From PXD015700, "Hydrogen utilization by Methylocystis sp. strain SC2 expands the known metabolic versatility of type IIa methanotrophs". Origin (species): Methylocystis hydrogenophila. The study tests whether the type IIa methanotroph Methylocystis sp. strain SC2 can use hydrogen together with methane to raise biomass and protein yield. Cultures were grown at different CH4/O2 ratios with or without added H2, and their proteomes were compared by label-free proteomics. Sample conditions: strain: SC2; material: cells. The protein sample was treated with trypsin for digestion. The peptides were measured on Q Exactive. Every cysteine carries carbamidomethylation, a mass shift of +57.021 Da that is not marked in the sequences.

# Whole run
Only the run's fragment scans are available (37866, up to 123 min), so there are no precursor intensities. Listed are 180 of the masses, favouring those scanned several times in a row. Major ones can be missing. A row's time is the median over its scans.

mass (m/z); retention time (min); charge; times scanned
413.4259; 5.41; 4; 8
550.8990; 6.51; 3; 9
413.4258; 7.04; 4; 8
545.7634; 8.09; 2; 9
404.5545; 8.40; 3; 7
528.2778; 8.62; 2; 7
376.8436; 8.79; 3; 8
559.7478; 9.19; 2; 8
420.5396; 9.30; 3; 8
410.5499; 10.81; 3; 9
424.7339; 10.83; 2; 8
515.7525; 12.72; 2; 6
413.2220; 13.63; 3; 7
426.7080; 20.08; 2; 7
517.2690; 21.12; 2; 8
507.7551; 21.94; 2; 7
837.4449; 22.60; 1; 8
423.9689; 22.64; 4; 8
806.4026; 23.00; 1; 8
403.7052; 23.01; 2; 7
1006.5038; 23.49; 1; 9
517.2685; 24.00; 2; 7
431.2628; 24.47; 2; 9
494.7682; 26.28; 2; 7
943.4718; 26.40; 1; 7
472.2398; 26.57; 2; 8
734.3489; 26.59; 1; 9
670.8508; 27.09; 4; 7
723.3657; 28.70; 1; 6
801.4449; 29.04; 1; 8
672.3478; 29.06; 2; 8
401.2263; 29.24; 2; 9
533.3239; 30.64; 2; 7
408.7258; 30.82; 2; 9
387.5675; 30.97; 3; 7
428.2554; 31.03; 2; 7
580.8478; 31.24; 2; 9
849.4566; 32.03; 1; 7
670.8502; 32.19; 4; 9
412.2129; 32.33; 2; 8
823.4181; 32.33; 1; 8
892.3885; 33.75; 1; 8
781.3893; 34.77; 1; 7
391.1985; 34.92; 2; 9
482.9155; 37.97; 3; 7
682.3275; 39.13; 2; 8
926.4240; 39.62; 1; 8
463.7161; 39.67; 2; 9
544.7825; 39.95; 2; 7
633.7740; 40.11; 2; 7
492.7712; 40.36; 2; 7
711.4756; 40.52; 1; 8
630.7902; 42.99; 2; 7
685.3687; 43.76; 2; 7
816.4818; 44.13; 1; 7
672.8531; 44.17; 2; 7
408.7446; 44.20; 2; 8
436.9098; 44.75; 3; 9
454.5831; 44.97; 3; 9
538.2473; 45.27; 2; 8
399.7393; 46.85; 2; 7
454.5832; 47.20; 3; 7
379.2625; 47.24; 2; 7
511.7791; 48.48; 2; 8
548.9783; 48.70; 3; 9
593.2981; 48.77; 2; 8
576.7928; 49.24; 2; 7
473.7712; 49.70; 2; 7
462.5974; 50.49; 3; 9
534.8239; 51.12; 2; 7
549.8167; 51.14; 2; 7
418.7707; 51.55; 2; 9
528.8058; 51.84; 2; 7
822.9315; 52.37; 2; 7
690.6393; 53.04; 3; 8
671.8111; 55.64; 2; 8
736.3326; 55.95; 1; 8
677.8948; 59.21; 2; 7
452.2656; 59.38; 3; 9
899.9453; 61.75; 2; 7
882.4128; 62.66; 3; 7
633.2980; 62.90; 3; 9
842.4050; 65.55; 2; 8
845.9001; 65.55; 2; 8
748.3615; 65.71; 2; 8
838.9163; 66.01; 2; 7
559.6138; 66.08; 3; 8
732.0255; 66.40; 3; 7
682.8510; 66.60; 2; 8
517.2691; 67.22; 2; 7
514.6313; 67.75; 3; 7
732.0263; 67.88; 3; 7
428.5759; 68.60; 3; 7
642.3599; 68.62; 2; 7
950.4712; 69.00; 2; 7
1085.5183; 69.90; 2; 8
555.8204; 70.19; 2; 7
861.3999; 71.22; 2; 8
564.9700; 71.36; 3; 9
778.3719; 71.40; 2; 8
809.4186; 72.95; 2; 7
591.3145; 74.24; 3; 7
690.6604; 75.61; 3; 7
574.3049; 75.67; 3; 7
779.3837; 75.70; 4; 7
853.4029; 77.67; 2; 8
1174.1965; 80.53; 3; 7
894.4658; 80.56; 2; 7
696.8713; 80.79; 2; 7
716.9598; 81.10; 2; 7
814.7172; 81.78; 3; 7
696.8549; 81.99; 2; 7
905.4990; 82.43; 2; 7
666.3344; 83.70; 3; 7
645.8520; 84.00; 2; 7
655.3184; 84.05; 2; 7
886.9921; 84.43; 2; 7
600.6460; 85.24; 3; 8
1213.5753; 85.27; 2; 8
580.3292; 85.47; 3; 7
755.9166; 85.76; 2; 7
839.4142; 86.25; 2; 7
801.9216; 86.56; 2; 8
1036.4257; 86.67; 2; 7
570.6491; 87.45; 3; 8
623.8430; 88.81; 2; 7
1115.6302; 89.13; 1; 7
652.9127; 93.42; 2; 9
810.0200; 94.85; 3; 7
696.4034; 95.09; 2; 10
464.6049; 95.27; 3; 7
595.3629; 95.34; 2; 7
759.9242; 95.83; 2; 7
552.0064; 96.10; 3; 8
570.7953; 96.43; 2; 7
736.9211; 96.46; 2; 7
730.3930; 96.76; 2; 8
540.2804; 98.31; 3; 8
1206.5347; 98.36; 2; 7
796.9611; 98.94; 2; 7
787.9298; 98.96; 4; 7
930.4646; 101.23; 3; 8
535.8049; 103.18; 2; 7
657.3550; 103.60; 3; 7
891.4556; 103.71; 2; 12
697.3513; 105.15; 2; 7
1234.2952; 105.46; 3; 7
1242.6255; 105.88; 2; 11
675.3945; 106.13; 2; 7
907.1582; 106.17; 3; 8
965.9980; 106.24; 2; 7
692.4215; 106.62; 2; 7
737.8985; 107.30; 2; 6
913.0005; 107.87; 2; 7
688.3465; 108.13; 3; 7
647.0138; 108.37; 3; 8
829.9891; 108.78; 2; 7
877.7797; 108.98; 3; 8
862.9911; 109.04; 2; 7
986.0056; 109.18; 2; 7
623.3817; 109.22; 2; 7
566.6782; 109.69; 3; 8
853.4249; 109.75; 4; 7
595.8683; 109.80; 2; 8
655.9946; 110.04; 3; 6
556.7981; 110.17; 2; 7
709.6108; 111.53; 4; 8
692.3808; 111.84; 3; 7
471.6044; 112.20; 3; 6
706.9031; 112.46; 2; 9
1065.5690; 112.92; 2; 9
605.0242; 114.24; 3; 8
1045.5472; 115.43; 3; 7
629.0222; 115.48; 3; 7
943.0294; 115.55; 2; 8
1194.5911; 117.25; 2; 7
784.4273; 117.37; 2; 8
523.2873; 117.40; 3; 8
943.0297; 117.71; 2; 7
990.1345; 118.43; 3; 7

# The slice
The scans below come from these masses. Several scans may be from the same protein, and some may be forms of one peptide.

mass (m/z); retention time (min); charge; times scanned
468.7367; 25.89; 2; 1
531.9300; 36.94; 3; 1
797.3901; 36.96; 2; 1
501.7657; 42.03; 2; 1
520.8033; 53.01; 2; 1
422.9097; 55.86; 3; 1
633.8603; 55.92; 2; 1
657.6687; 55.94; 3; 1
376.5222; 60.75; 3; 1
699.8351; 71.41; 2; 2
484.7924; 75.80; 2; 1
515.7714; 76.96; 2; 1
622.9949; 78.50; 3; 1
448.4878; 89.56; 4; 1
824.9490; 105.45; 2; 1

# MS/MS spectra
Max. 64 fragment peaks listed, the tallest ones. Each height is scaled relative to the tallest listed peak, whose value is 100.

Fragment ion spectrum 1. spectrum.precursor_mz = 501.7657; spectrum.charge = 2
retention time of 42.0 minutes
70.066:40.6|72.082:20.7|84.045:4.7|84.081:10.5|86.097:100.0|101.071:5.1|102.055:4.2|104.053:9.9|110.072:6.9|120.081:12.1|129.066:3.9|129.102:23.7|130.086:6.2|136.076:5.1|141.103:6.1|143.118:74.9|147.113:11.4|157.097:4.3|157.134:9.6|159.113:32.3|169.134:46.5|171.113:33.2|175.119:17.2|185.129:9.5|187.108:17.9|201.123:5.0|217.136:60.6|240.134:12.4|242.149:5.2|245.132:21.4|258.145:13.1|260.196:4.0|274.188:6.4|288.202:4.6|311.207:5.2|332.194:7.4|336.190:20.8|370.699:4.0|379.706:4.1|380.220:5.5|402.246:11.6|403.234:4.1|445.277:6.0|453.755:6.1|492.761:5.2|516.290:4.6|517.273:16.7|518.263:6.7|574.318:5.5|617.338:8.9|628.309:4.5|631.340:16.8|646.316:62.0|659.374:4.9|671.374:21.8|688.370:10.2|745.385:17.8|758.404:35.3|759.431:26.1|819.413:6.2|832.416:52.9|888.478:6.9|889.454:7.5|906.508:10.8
Peptide call: GLSVEDNIR
Conf.: 99%
Assigned peaks: 86.097 = immonium L/I | 143.118 = a2 | 646.316 = y5 | 832.416 = y7 | 171.113 = b2 | 159.113 = internal SV-CO | 72.082 = immonium V | 187.108 = internal SV | 745.385 = y6 | 175.119 = y1 | 517.273 = y4 | 258.145 = b3 | 240.134 = b3-H2O | 402.246 = y3 | 492.761 = parent-H2O^2 | 201.123 = internal LS | 84.045 = immonium E-H2O | 288.202 = y2 | 628.309 = y5-H2O | 102.055 = immonium E

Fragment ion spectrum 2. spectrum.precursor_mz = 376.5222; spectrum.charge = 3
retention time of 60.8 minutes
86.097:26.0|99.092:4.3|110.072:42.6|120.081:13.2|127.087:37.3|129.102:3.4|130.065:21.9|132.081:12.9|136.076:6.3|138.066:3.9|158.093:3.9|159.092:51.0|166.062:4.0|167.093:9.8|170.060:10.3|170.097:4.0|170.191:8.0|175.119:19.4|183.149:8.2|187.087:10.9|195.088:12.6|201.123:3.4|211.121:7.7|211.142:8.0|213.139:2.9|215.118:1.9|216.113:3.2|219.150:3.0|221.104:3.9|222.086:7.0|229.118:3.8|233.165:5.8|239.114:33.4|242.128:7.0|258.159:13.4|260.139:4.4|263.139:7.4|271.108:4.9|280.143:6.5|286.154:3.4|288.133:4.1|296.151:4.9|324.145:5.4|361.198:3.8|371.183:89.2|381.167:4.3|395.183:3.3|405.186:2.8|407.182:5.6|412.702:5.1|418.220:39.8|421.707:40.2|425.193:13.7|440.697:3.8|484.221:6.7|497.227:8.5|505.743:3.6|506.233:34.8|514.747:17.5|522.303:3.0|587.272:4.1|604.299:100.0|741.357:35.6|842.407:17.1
Peptide call: VWTHWGWR
Conf.: 99%
Assigned peaks: 604.299 = y4 | 371.183 = y5^2 | 159.092 = immonium W | 110.072 = immonium H | 421.707 = y6^2 | 418.220 = y3 | 741.357 = y5 | 506.233 = y7-NH3^2 | 239.114 = internal TH | 175.119 = y1 | 514.747 = y7^2 | 842.407 = y6 | 425.193 = internal WTH | 258.159 = a2 | 407.182 = internal WTH-H2O | 324.145 = internal HW | 412.702 = y6-H2O^2 | 296.151 = internal HW-CO | 260.139 = internal WT-CO | 381.167 = internal HWG | 288.133 = internal WT | 587.272 = y4-NH3 | 158.093 = y1-NH3 | 221.104 = internal TH-H2O | 361.198 = y2 | 505.743 = y7-H2O^2 | 286.154 = b2

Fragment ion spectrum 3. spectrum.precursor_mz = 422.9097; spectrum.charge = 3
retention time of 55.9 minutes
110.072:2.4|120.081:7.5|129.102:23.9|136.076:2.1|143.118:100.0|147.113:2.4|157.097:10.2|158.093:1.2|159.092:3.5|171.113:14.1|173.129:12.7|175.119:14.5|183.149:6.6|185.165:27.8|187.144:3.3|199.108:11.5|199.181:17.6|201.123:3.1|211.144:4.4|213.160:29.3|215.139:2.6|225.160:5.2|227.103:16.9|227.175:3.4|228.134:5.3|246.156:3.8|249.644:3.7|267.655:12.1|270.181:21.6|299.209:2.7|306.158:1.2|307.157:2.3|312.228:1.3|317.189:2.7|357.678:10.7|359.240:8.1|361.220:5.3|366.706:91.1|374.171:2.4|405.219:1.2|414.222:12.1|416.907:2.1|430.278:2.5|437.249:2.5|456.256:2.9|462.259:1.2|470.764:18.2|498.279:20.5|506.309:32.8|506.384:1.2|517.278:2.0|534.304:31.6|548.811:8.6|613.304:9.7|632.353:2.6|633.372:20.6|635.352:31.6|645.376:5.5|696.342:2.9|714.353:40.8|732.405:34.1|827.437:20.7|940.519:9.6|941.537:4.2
Peptide call: GIGVLITDHSVR
Conf.: 99%
Assigned peaks: 143.118 = a2 | 714.353 = y6 | 270.181 = internal IGV | 827.437 = y7 | 498.279 = y4 | 470.764 = y8^2 | 175.119 = y1 | 171.113 = b2 | 414.222 = y7^2 | 357.678 = y6^2 | 613.304 = y5 | 940.519 = y8 | 548.811 = y10^2 | 361.220 = y3 | 228.134 = b3 | 249.644 = y4^2 | 696.342 = y6-H2O | 110.072 = immonium H | 307.157 = y5^2 | 416.907 = parent-H2O^3 | 158.093 = y1-NH3 | 405.219 = y7-H2O^2

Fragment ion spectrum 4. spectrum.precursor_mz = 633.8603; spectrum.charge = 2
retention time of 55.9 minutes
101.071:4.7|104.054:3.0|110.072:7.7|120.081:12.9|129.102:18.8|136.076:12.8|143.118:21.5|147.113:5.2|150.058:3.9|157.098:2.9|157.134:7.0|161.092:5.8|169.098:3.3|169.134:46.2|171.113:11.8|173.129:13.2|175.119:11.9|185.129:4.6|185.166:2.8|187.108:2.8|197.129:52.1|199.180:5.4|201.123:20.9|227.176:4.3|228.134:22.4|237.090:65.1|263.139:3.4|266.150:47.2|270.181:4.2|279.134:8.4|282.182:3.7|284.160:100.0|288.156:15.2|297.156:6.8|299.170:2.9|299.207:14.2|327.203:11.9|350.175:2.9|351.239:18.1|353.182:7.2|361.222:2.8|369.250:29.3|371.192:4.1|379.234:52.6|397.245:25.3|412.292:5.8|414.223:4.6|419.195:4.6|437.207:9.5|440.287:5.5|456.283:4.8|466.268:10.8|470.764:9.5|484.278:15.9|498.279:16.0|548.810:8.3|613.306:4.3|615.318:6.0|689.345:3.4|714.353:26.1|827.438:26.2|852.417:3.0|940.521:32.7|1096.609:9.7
Same neutral mass as scan 3, at another charge and at about the same time. Shared peaks include scan 3's y4, y5, y6, y7, y7^2, y8, y8^2 and y10^2.
Peptide call: GIGVLITDHSVR
Conf.: 99%
Assigned peaks: 940.521 = y8 | 827.438 = y7 | 714.353 = y6 | 228.134 = b3 | 143.118 = a2 | 498.279 = y4 | 299.207 = a4 | 175.119 = y1 | 327.203 = b4 | 171.113 = b2 | 1096.609 = y10 | 470.764 = y8^2 | 548.810 = y10^2 | 110.072 = immonium H | 412.292 = a5 | 440.287 = b5 | 414.223 = y7^2 | 613.306 = y5 | 270.181 = internal IGV | 361.222 = y3

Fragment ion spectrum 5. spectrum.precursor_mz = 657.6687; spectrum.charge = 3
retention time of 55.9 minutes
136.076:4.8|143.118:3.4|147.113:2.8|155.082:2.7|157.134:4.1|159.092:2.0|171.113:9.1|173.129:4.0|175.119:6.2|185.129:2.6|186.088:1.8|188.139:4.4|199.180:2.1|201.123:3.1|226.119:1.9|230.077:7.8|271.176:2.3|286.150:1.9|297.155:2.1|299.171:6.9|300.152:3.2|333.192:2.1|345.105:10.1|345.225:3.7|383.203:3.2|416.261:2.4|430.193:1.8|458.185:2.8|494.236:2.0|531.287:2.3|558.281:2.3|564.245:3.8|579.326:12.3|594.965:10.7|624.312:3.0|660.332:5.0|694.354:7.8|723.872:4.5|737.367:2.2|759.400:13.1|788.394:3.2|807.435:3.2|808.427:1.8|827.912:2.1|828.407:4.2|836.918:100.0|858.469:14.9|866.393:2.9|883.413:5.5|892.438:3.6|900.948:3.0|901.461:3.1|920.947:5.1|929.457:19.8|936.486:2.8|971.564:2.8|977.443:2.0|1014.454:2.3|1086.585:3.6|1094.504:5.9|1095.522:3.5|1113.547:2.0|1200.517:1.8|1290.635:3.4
Peptide call: LGQPERPQEELDYLQR
Conf.: 99%
Assigned peaks: 836.918 = y13^2 | 929.457 = y15^2 | 579.326 = y4 | 171.113 = b2 | 694.354 = y5 | 299.171 = b3 | 175.119 = y1 | 920.947 = y15-NH3^2 | 136.076 = immonium Y | 723.872 = y11^2 | 828.407 = y13-NH3^2 | 892.438 = y14-NH3^2 | 143.118 = a2 | 1290.635 = y10 | 788.394 = y12^2 | 807.435 = y6 | 383.203 = internal PER | 900.948 = y14^2 | 936.486 = y7 | 416.261 = y3 | 271.176 = a3 | 558.281 = y13^3 | 827.912 = y13-H2O^2 | 286.150 = y2-NH3 | 226.119 = internal QP | 186.088 = internal GQ

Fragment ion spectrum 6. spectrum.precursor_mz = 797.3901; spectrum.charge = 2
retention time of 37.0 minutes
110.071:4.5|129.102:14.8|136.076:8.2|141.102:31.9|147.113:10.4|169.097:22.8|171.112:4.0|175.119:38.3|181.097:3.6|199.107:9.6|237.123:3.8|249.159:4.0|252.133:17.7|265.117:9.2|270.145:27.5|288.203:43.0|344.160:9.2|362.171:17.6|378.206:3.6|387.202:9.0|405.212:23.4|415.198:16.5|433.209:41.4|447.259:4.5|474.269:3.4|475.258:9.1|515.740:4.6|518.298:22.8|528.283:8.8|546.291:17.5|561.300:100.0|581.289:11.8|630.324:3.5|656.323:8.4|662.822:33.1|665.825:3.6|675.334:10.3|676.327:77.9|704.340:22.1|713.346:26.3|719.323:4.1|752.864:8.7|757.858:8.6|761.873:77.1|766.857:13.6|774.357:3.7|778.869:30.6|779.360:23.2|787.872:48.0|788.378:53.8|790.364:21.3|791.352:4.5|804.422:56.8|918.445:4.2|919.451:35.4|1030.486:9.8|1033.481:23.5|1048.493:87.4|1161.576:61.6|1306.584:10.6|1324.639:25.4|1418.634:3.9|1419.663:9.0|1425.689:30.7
Peptide call: APTYIEDKDSGELR
Conf.: 99%
Assigned peaks: 561.300 = y5 | 1048.493 = y9 | 676.327 = y6 | 761.873 = y13^2 | 1161.576 = y10 | 804.422 = y7 | 788.378 = parent-H2O^2 | 288.203 = y2 | 433.209 = b4 | 175.119 = y1 | 919.451 = y8 | 662.822 = y11^2 | 141.102 = a2 | 1425.689 = y12 | 270.145 = b3 | 713.346 = y12^2 | 1324.639 = y11 | 1033.481 = b9 | 405.212 = a4 | 518.298 = a5 | 169.097 = b2 | 704.340 = y12-H2O^2 | 790.364 = b7 | 252.133 = b3-H2O | 362.171 = internal PTY | 546.291 = b5 | 415.198 = b4-H2O | 581.289 = y10^2 | 1306.584 = b12 | 675.334 = b6 | 1030.486 = y9-H2O | 199.107 = internal PT | 344.160 = internal PTY-H2O | 265.117 = internal TY | 475.258 = internal PTYI | 1419.663 = b13 | 528.283 = b5-H2O | 752.864 = y13-H2O^2 | 136.076 = immonium Y | 515.740 = y9-H2O^2 | 719.323 = internal PTYIED | 171.112 = internal PT-CO | 237.123 = internal TY-CO | 181.097 = internal PT-H2O | 378.206 = internal TYI | 474.269 = y4

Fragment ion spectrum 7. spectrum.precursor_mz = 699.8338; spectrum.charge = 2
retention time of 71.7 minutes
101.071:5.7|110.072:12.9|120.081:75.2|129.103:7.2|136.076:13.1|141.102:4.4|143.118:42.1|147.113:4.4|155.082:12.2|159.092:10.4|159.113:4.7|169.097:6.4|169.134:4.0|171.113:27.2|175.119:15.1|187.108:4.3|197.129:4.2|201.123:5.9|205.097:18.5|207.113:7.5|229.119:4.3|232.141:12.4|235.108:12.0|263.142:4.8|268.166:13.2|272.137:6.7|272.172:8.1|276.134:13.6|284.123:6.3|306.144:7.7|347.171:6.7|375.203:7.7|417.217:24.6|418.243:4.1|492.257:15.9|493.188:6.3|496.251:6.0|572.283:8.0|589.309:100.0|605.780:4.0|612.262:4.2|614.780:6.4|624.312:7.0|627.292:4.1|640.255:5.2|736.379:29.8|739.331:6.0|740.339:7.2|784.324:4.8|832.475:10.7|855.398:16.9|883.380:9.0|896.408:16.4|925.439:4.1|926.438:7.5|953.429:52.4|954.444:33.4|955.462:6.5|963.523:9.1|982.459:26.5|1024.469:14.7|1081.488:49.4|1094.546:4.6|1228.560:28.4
Peptide call: no reliable match

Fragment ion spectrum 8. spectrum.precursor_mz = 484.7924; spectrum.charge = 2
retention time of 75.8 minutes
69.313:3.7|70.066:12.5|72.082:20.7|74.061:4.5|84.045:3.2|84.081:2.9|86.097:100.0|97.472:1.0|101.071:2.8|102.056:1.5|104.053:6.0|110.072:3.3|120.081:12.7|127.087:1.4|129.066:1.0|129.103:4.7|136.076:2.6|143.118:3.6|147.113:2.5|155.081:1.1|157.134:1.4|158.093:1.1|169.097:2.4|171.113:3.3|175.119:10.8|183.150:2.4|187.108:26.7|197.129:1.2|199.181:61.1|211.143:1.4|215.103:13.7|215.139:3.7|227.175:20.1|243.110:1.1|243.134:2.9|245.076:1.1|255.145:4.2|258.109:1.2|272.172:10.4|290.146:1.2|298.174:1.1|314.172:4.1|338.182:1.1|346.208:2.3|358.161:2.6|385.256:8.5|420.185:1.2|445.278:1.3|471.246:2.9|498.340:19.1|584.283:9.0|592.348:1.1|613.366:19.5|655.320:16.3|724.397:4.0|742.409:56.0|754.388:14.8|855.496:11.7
Peptide call: LLEDILPR
Conf.: 99%
Assigned peaks: 86.097 = immonium L/I | 199.181 = a2 | 742.409 = y6 | 227.175 = b2 | 613.366 = y5 | 498.340 = y4 | 70.066 = immonium P | 855.496 = y7 | 175.119 = y1 | 272.172 = y2 | 385.256 = y3 | 255.145 = y2-NH3 | 724.397 = y6-H2O | 215.139 = internal LE-CO | 84.045 = immonium E-H2O | 243.134 = internal LE | 471.246 = b4 | 358.161 = internal LED | 183.150 = internal LP-CO | 102.056 = immonium E | 211.143 = internal LP | 245.076 = internal ED | 158.093 = y1-NH3

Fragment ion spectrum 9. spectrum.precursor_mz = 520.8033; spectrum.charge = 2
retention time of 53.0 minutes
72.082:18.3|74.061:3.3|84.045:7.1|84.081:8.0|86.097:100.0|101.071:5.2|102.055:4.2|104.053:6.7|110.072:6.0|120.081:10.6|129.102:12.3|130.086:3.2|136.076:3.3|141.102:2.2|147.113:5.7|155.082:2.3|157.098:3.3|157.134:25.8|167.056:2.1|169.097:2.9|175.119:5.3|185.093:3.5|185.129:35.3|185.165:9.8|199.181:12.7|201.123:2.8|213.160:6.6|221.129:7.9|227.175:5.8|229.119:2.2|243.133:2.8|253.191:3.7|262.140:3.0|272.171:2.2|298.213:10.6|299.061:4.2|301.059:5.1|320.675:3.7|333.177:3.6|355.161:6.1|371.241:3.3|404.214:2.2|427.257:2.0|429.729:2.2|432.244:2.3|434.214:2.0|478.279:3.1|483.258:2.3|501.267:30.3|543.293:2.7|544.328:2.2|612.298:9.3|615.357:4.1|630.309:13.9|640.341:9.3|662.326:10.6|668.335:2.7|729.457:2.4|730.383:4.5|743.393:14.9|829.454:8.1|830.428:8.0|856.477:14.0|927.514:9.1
Peptide call: IALIEPAADK
Conf.: 99%
Assigned peaks: 86.097 = immonium L/I | 185.129 = b2 | 501.267 = y5 | 157.134 = a2 | 743.393 = y7 | 856.477 = y8 | 630.309 = y6 | 199.181 = internal LI-CO | 129.102 = y1-H2O | 298.213 = b3 | 612.298 = y6-H2O | 927.514 = y9 | 84.081 = immonium K-NH3 | 84.045 = immonium E-H2O | 355.161 = internal PAAD | 227.175 = internal LI | 147.113 = y1 | 102.055 = immonium E | 333.177 = y3 | 130.086 = y1-NH3 | 262.140 = y2 | 169.097 = internal PA | 243.133 = internal IE | 483.258 = y5-H2O | 141.102 = internal PA-CO | 404.214 = y4 | 427.257 = internal ALIE

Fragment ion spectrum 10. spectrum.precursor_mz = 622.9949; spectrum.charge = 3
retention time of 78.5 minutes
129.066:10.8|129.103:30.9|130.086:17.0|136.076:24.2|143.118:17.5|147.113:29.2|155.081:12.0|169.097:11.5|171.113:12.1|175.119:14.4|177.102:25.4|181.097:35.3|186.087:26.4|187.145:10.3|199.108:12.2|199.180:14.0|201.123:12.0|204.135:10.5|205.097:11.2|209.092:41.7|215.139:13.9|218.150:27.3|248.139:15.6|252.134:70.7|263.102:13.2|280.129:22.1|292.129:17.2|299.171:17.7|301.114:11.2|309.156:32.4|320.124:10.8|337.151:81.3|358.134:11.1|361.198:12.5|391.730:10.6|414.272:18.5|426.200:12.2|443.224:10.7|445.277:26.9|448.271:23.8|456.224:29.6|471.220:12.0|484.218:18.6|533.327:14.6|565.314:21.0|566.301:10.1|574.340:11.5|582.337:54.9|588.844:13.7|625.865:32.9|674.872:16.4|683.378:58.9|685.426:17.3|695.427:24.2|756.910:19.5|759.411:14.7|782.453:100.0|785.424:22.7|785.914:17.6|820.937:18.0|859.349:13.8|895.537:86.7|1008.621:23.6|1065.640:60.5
Peptide call: EPAGFDGQGLLSIHNLAK
Conf.: 99%
Assigned peaks: 782.453 = y7 | 895.537 = y8 | 337.151 = b4-H2O | 1065.640 = y10 | 683.378 = y13^2 | 582.337 = y5 | 209.092 = b2-H2O | 625.865 = y12^2 | 129.103 = y1-H2O | 147.113 = y1 | 218.150 = y2 | 445.277 = y4 | 186.087 = internal GQ | 177.102 = internal GF-CO | 448.271 = y8^2 | 1008.621 = y9 | 785.424 = y15^2 | 280.129 = b3-H2O | 565.314 = y5-NH3 | 756.910 = y14^2 | 484.218 = b5-H2O | 820.937 = y16^2 | 299.171 = internal QGL | 143.118 = internal GL-CO | 130.086 = y1-NH3 | 674.872 = y13-NH3^2 | 533.327 = y10^2 | 588.844 = y11-NH3^2 | 263.102 = internal FD | 199.108 = a2 | 171.113 = internal GL | 201.123 = y2-NH3 | 169.097 = internal PA | 205.097 = internal GF | 301.114 = internal DGQ | 358.134 = internal DGQG | 320.124 = internal GFD | 129.066 = internal AG | 391.730 = y7^2

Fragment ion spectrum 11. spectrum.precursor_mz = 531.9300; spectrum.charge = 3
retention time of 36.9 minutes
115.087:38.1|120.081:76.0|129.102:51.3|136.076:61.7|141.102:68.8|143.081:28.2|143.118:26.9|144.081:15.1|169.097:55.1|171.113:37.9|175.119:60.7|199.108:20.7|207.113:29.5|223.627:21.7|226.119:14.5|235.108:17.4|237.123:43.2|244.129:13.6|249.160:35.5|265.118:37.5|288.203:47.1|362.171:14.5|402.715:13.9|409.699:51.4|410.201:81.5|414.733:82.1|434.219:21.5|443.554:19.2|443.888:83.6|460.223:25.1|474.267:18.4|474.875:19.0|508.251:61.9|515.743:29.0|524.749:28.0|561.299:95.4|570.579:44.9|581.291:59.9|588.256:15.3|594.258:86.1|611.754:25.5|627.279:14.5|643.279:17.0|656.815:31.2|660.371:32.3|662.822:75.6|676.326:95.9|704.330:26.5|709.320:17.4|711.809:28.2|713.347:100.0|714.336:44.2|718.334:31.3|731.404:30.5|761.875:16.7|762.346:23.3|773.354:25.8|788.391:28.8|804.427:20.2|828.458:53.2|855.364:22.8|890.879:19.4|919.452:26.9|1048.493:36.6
Same neutral mass as scan 6, in a different charge state and at about the same time. The peaks in common include that scan's y6, y7, y8, y9, y10^2, y11^2, y12^2 and y13^2.
Peptide call: APTYIEDKDSGELR
Conf.: 99%
Assigned peaks: 713.347 = y12^2 | 676.326 = y6 | 561.299 = y5 | 662.822 = y11^2 | 141.102 = a2 | 508.251 = y13^3 | 136.076 = immonium Y | 175.119 = y1 | 581.291 = y10^2 | 169.097 = b2 | 288.203 = y2 | 1048.493 = y9 | 515.743 = y9-H2O^2 | 524.749 = y9^2 | 919.452 = y8 | 460.223 = y8^2 | 804.427 = y7 | 474.267 = y4 | 761.875 = y13^2 | 362.171 = internal PTY | 402.715 = y7^2

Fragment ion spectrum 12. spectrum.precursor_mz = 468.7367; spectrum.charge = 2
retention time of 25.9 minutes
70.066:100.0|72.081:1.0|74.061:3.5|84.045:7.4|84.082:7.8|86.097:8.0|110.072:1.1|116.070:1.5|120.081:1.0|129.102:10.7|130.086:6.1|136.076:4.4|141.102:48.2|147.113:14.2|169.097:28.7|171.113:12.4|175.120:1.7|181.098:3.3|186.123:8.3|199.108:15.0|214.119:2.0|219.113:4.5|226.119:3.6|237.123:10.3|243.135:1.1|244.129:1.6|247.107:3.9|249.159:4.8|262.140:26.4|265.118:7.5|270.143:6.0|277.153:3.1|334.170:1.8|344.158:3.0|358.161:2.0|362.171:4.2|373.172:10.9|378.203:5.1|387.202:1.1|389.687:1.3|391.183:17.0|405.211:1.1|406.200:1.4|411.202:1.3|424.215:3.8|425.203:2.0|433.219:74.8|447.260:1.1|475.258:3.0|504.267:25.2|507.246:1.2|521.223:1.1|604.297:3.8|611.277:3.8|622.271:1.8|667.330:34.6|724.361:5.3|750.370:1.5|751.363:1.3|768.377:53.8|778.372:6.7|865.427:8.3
Against scan 6, the neutral mass is about 657.31 Da lighter. Shared peaks include that scan's b2 and b3. Shifted by that mass: scan 6's y7 to 147.113 (y1 here), y8 to 262.140 (y2 here), y9 to 391.183 (y3 here), y10 to 504.267 (y4 here), y11 to 667.330 (y5 here).
Peptide call: APTYIEDK
Conf.: 99%
Assigned peaks: 70.066 = immonium P | 433.219 = y7^2 | 768.377 = y6 | 141.102 = a2 | 667.330 = y5 | 169.097 = b2 | 262.140 = y2 | 504.267 = y4 | 391.183 = y3 | 199.108 = internal PT | 147.113 = y1 | 171.113 = internal PT-CO | 373.172 = y3-H2O | 129.102 = y1-H2O | 237.123 = internal TY-CO | 865.427 = y7 | 86.097 = immonium L/I | 84.082 = immonium K-NH3 | 265.118 = internal TY | 84.045 = immonium E-H2O | 130.086 = y1-NH3 | 270.143 = b3 | 378.203 = internal TYI | 249.159 = internal YI-CO | 136.076 = immonium Y | 362.171 = internal PTY | 247.107 = internal TY-H2O | 604.297 = internal PTYIE | 424.215 = y7-H2O^2 | 74.061 = immonium T | 181.098 = internal PT-H2O | 277.153 = internal YI | 344.158 = internal PTY-H2O | 475.258 = internal PTYI | 358.161 = internal IED | 334.170 = y5^2 | 244.129 = y2-H2O | 750.370 = y6-H2O | 406.200 = internal YIE | 507.246 = internal TYIE | 521.223 = internal YIED | 243.135 = internal IE

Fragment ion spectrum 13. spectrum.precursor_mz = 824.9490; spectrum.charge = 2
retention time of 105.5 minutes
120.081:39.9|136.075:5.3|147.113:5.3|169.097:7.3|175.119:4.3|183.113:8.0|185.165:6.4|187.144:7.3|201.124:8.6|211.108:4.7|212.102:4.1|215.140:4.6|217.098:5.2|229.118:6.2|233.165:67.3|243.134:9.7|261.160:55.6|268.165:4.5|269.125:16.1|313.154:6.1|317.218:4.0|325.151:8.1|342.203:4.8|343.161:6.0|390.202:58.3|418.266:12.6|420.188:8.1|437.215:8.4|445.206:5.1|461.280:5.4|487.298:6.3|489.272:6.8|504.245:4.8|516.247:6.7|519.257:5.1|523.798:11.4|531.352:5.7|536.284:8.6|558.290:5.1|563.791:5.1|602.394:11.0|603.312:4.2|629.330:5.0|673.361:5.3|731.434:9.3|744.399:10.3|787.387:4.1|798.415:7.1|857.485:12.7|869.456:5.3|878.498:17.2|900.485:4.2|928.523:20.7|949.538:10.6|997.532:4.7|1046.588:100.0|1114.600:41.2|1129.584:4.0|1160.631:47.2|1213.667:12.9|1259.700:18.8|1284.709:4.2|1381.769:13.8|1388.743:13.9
Peptide call: FLEVNPAFEAITGLK
Conf.: 99%
Assigned peaks: 1046.588 = y10 | 233.165 = a2 | 390.202 = b3 | 261.160 = b2 | 1160.631 = y11 | 120.081 = immonium F | 1259.700 = y12 | 878.498 = y8 | 1388.743 = y13 | 418.266 = y4 | 523.798 = y10^2 | 949.538 = y9 | 243.134 = internal LE | 731.434 = y7 | 201.124 = internal EV-CO | 325.151 = internal EVN-H2O | 169.097 = internal PA | 187.144 = internal IT-CO | 489.272 = b4 | 516.247 = internal PAFEA | 229.118 = internal EV | 343.161 = internal EVN | 531.352 = y5 | 147.113 = y1 | 445.206 = internal PAFE | 629.330 = internal PAFEAI | 342.203 = internal LEV | 211.108 = internal EV-H2O | 215.140 = internal IT | 603.312 = b5 | 212.102 = internal NP | 317.218 = y3

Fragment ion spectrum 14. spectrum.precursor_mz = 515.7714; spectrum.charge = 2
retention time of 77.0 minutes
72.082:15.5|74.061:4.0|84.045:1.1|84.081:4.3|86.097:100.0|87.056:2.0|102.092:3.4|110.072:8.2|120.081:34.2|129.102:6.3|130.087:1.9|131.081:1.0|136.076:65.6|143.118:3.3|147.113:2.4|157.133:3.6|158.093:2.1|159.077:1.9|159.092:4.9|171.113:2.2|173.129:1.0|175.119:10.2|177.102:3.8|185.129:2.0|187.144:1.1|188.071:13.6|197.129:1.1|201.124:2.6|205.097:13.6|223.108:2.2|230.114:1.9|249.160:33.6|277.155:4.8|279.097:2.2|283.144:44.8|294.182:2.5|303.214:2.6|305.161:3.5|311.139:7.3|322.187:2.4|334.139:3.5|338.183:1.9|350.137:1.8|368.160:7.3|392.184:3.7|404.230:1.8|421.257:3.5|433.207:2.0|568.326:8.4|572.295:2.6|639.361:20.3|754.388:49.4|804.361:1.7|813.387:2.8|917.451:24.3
Peptide call: IYDAFVFR
Conf.: 99%
Assigned peaks: 86.097 = immonium L/I | 136.076 = immonium Y | 754.388 = y6 | 120.081 = immonium F | 249.160 = a2 | 917.451 = y7 | 639.361 = y5 | 72.082 = immonium V | 175.119 = y1 | 568.326 = y4 | 277.155 = b2 | 392.184 = b3 | 305.161 = y2-NH3 | 421.257 = y3 | 334.139 = internal DAF | 322.187 = y2 | 279.097 = internal YD | 158.093 = y1-NH3 | 433.207 = internal DAFV | 404.230 = y3-NH3 | 350.137 = internal YDA

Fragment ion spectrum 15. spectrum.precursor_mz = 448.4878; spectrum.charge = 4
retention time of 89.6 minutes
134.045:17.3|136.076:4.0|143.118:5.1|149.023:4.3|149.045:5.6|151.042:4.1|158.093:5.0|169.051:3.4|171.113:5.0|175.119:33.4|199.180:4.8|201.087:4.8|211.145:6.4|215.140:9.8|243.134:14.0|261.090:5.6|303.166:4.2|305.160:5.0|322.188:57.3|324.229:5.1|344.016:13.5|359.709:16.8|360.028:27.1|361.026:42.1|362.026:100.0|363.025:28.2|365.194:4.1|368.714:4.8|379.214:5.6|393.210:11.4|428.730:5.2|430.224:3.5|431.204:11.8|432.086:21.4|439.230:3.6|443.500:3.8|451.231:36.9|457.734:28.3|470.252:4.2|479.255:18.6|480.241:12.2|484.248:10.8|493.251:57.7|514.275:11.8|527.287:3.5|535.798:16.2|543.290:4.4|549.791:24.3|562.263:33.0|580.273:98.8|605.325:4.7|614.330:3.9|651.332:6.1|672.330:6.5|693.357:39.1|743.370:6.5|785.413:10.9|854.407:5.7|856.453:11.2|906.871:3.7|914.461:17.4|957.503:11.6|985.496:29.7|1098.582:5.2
Peptide call: KREEELEALLEEFR
Conf.: 99%
Assigned peaks: 580.273 = y4 | 493.251 = b8^2 | 322.188 = y2 | 693.357 = y5 | 451.231 = y3 | 175.119 = y1 | 562.263 = y4-H2O | 985.496 = b8 | 457.734 = b7^2 | 549.791 = b9^2 | 914.461 = b7 | 243.134 = internal EL | 957.503 = a8 | 393.210 = b6^2 | 785.413 = b6 | 484.248 = b8-H2O^2 | 215.140 = internal EL-CO | 672.330 = b5 | 1098.582 = b9 | 305.160 = y2-NH3 | 158.093 = y1-NH3 | 201.087 = internal EA | 543.290 = b4

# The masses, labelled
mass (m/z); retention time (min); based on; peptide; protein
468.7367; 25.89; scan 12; APTYIEDK; rpmF
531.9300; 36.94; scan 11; APTYIEDKDSGELR; rpmF
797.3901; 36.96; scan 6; APTYIEDKDSGELR; rpmF
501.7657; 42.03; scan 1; GLSVEDNIR; lptB
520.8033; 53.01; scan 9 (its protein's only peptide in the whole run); IALIEPAADK; LuxR family transcriptional regulator (A0A3G8M3Q5) (rests on one peptide)
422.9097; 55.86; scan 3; GIGVLITDHSVR; lptB
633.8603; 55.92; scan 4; GIGVLITDHSVR; lptB
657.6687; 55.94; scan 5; LGQPERPQEELDYLQR; TIGR02302 family protein (A0ABX6EKK7)
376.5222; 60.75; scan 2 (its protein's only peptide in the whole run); VWTHWGWR; Sulfur globule protein (A0ABX6EGL0) (rests on one peptide)
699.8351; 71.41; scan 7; unassigned; -
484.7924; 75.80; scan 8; LLEDILPR; Blue-light-activated histidine kinase (A0A3G8M3Y6)
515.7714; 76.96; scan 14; IYDAFVFR; Blue-light-activated histidine kinase (A0A3G8M3Y6)
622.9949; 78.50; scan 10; EPAGFDGQGLLSIHNLAK; lptB
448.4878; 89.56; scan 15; KREEELEALLEEFR; lptB
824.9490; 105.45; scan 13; FLEVNPAFEAITGLK; Blue-light-activated histidine kinase (A0A3G8M3Y6)

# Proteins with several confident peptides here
- Scans 1, 3, 4, 10 and 15: 4 peptides of Lipopolysaccharide export system ATP-binding protein LptB (lptB, A0A3G8M760, Methylocystis rosea). These scans cover residues 84-101, 182-190, 202-215 and 276-287 of its 330 residues.
- Scans 6, 11 and 12: 2 peptides of Large ribosomal subunit protein bL32 (rpmF, A0A3G8M0A1, Methylocystis rosea). These scans cover residues 24-37 of its 62 residues.
- Scans 8, 13 and 14: 3 peptides of Blue-light-activated histidine kinase (EHO51_02155, A0A3G8M3Y6, Methylocystis rosea). These scans cover residues 197-204, 456-470 and 514-521 of its 750 residues.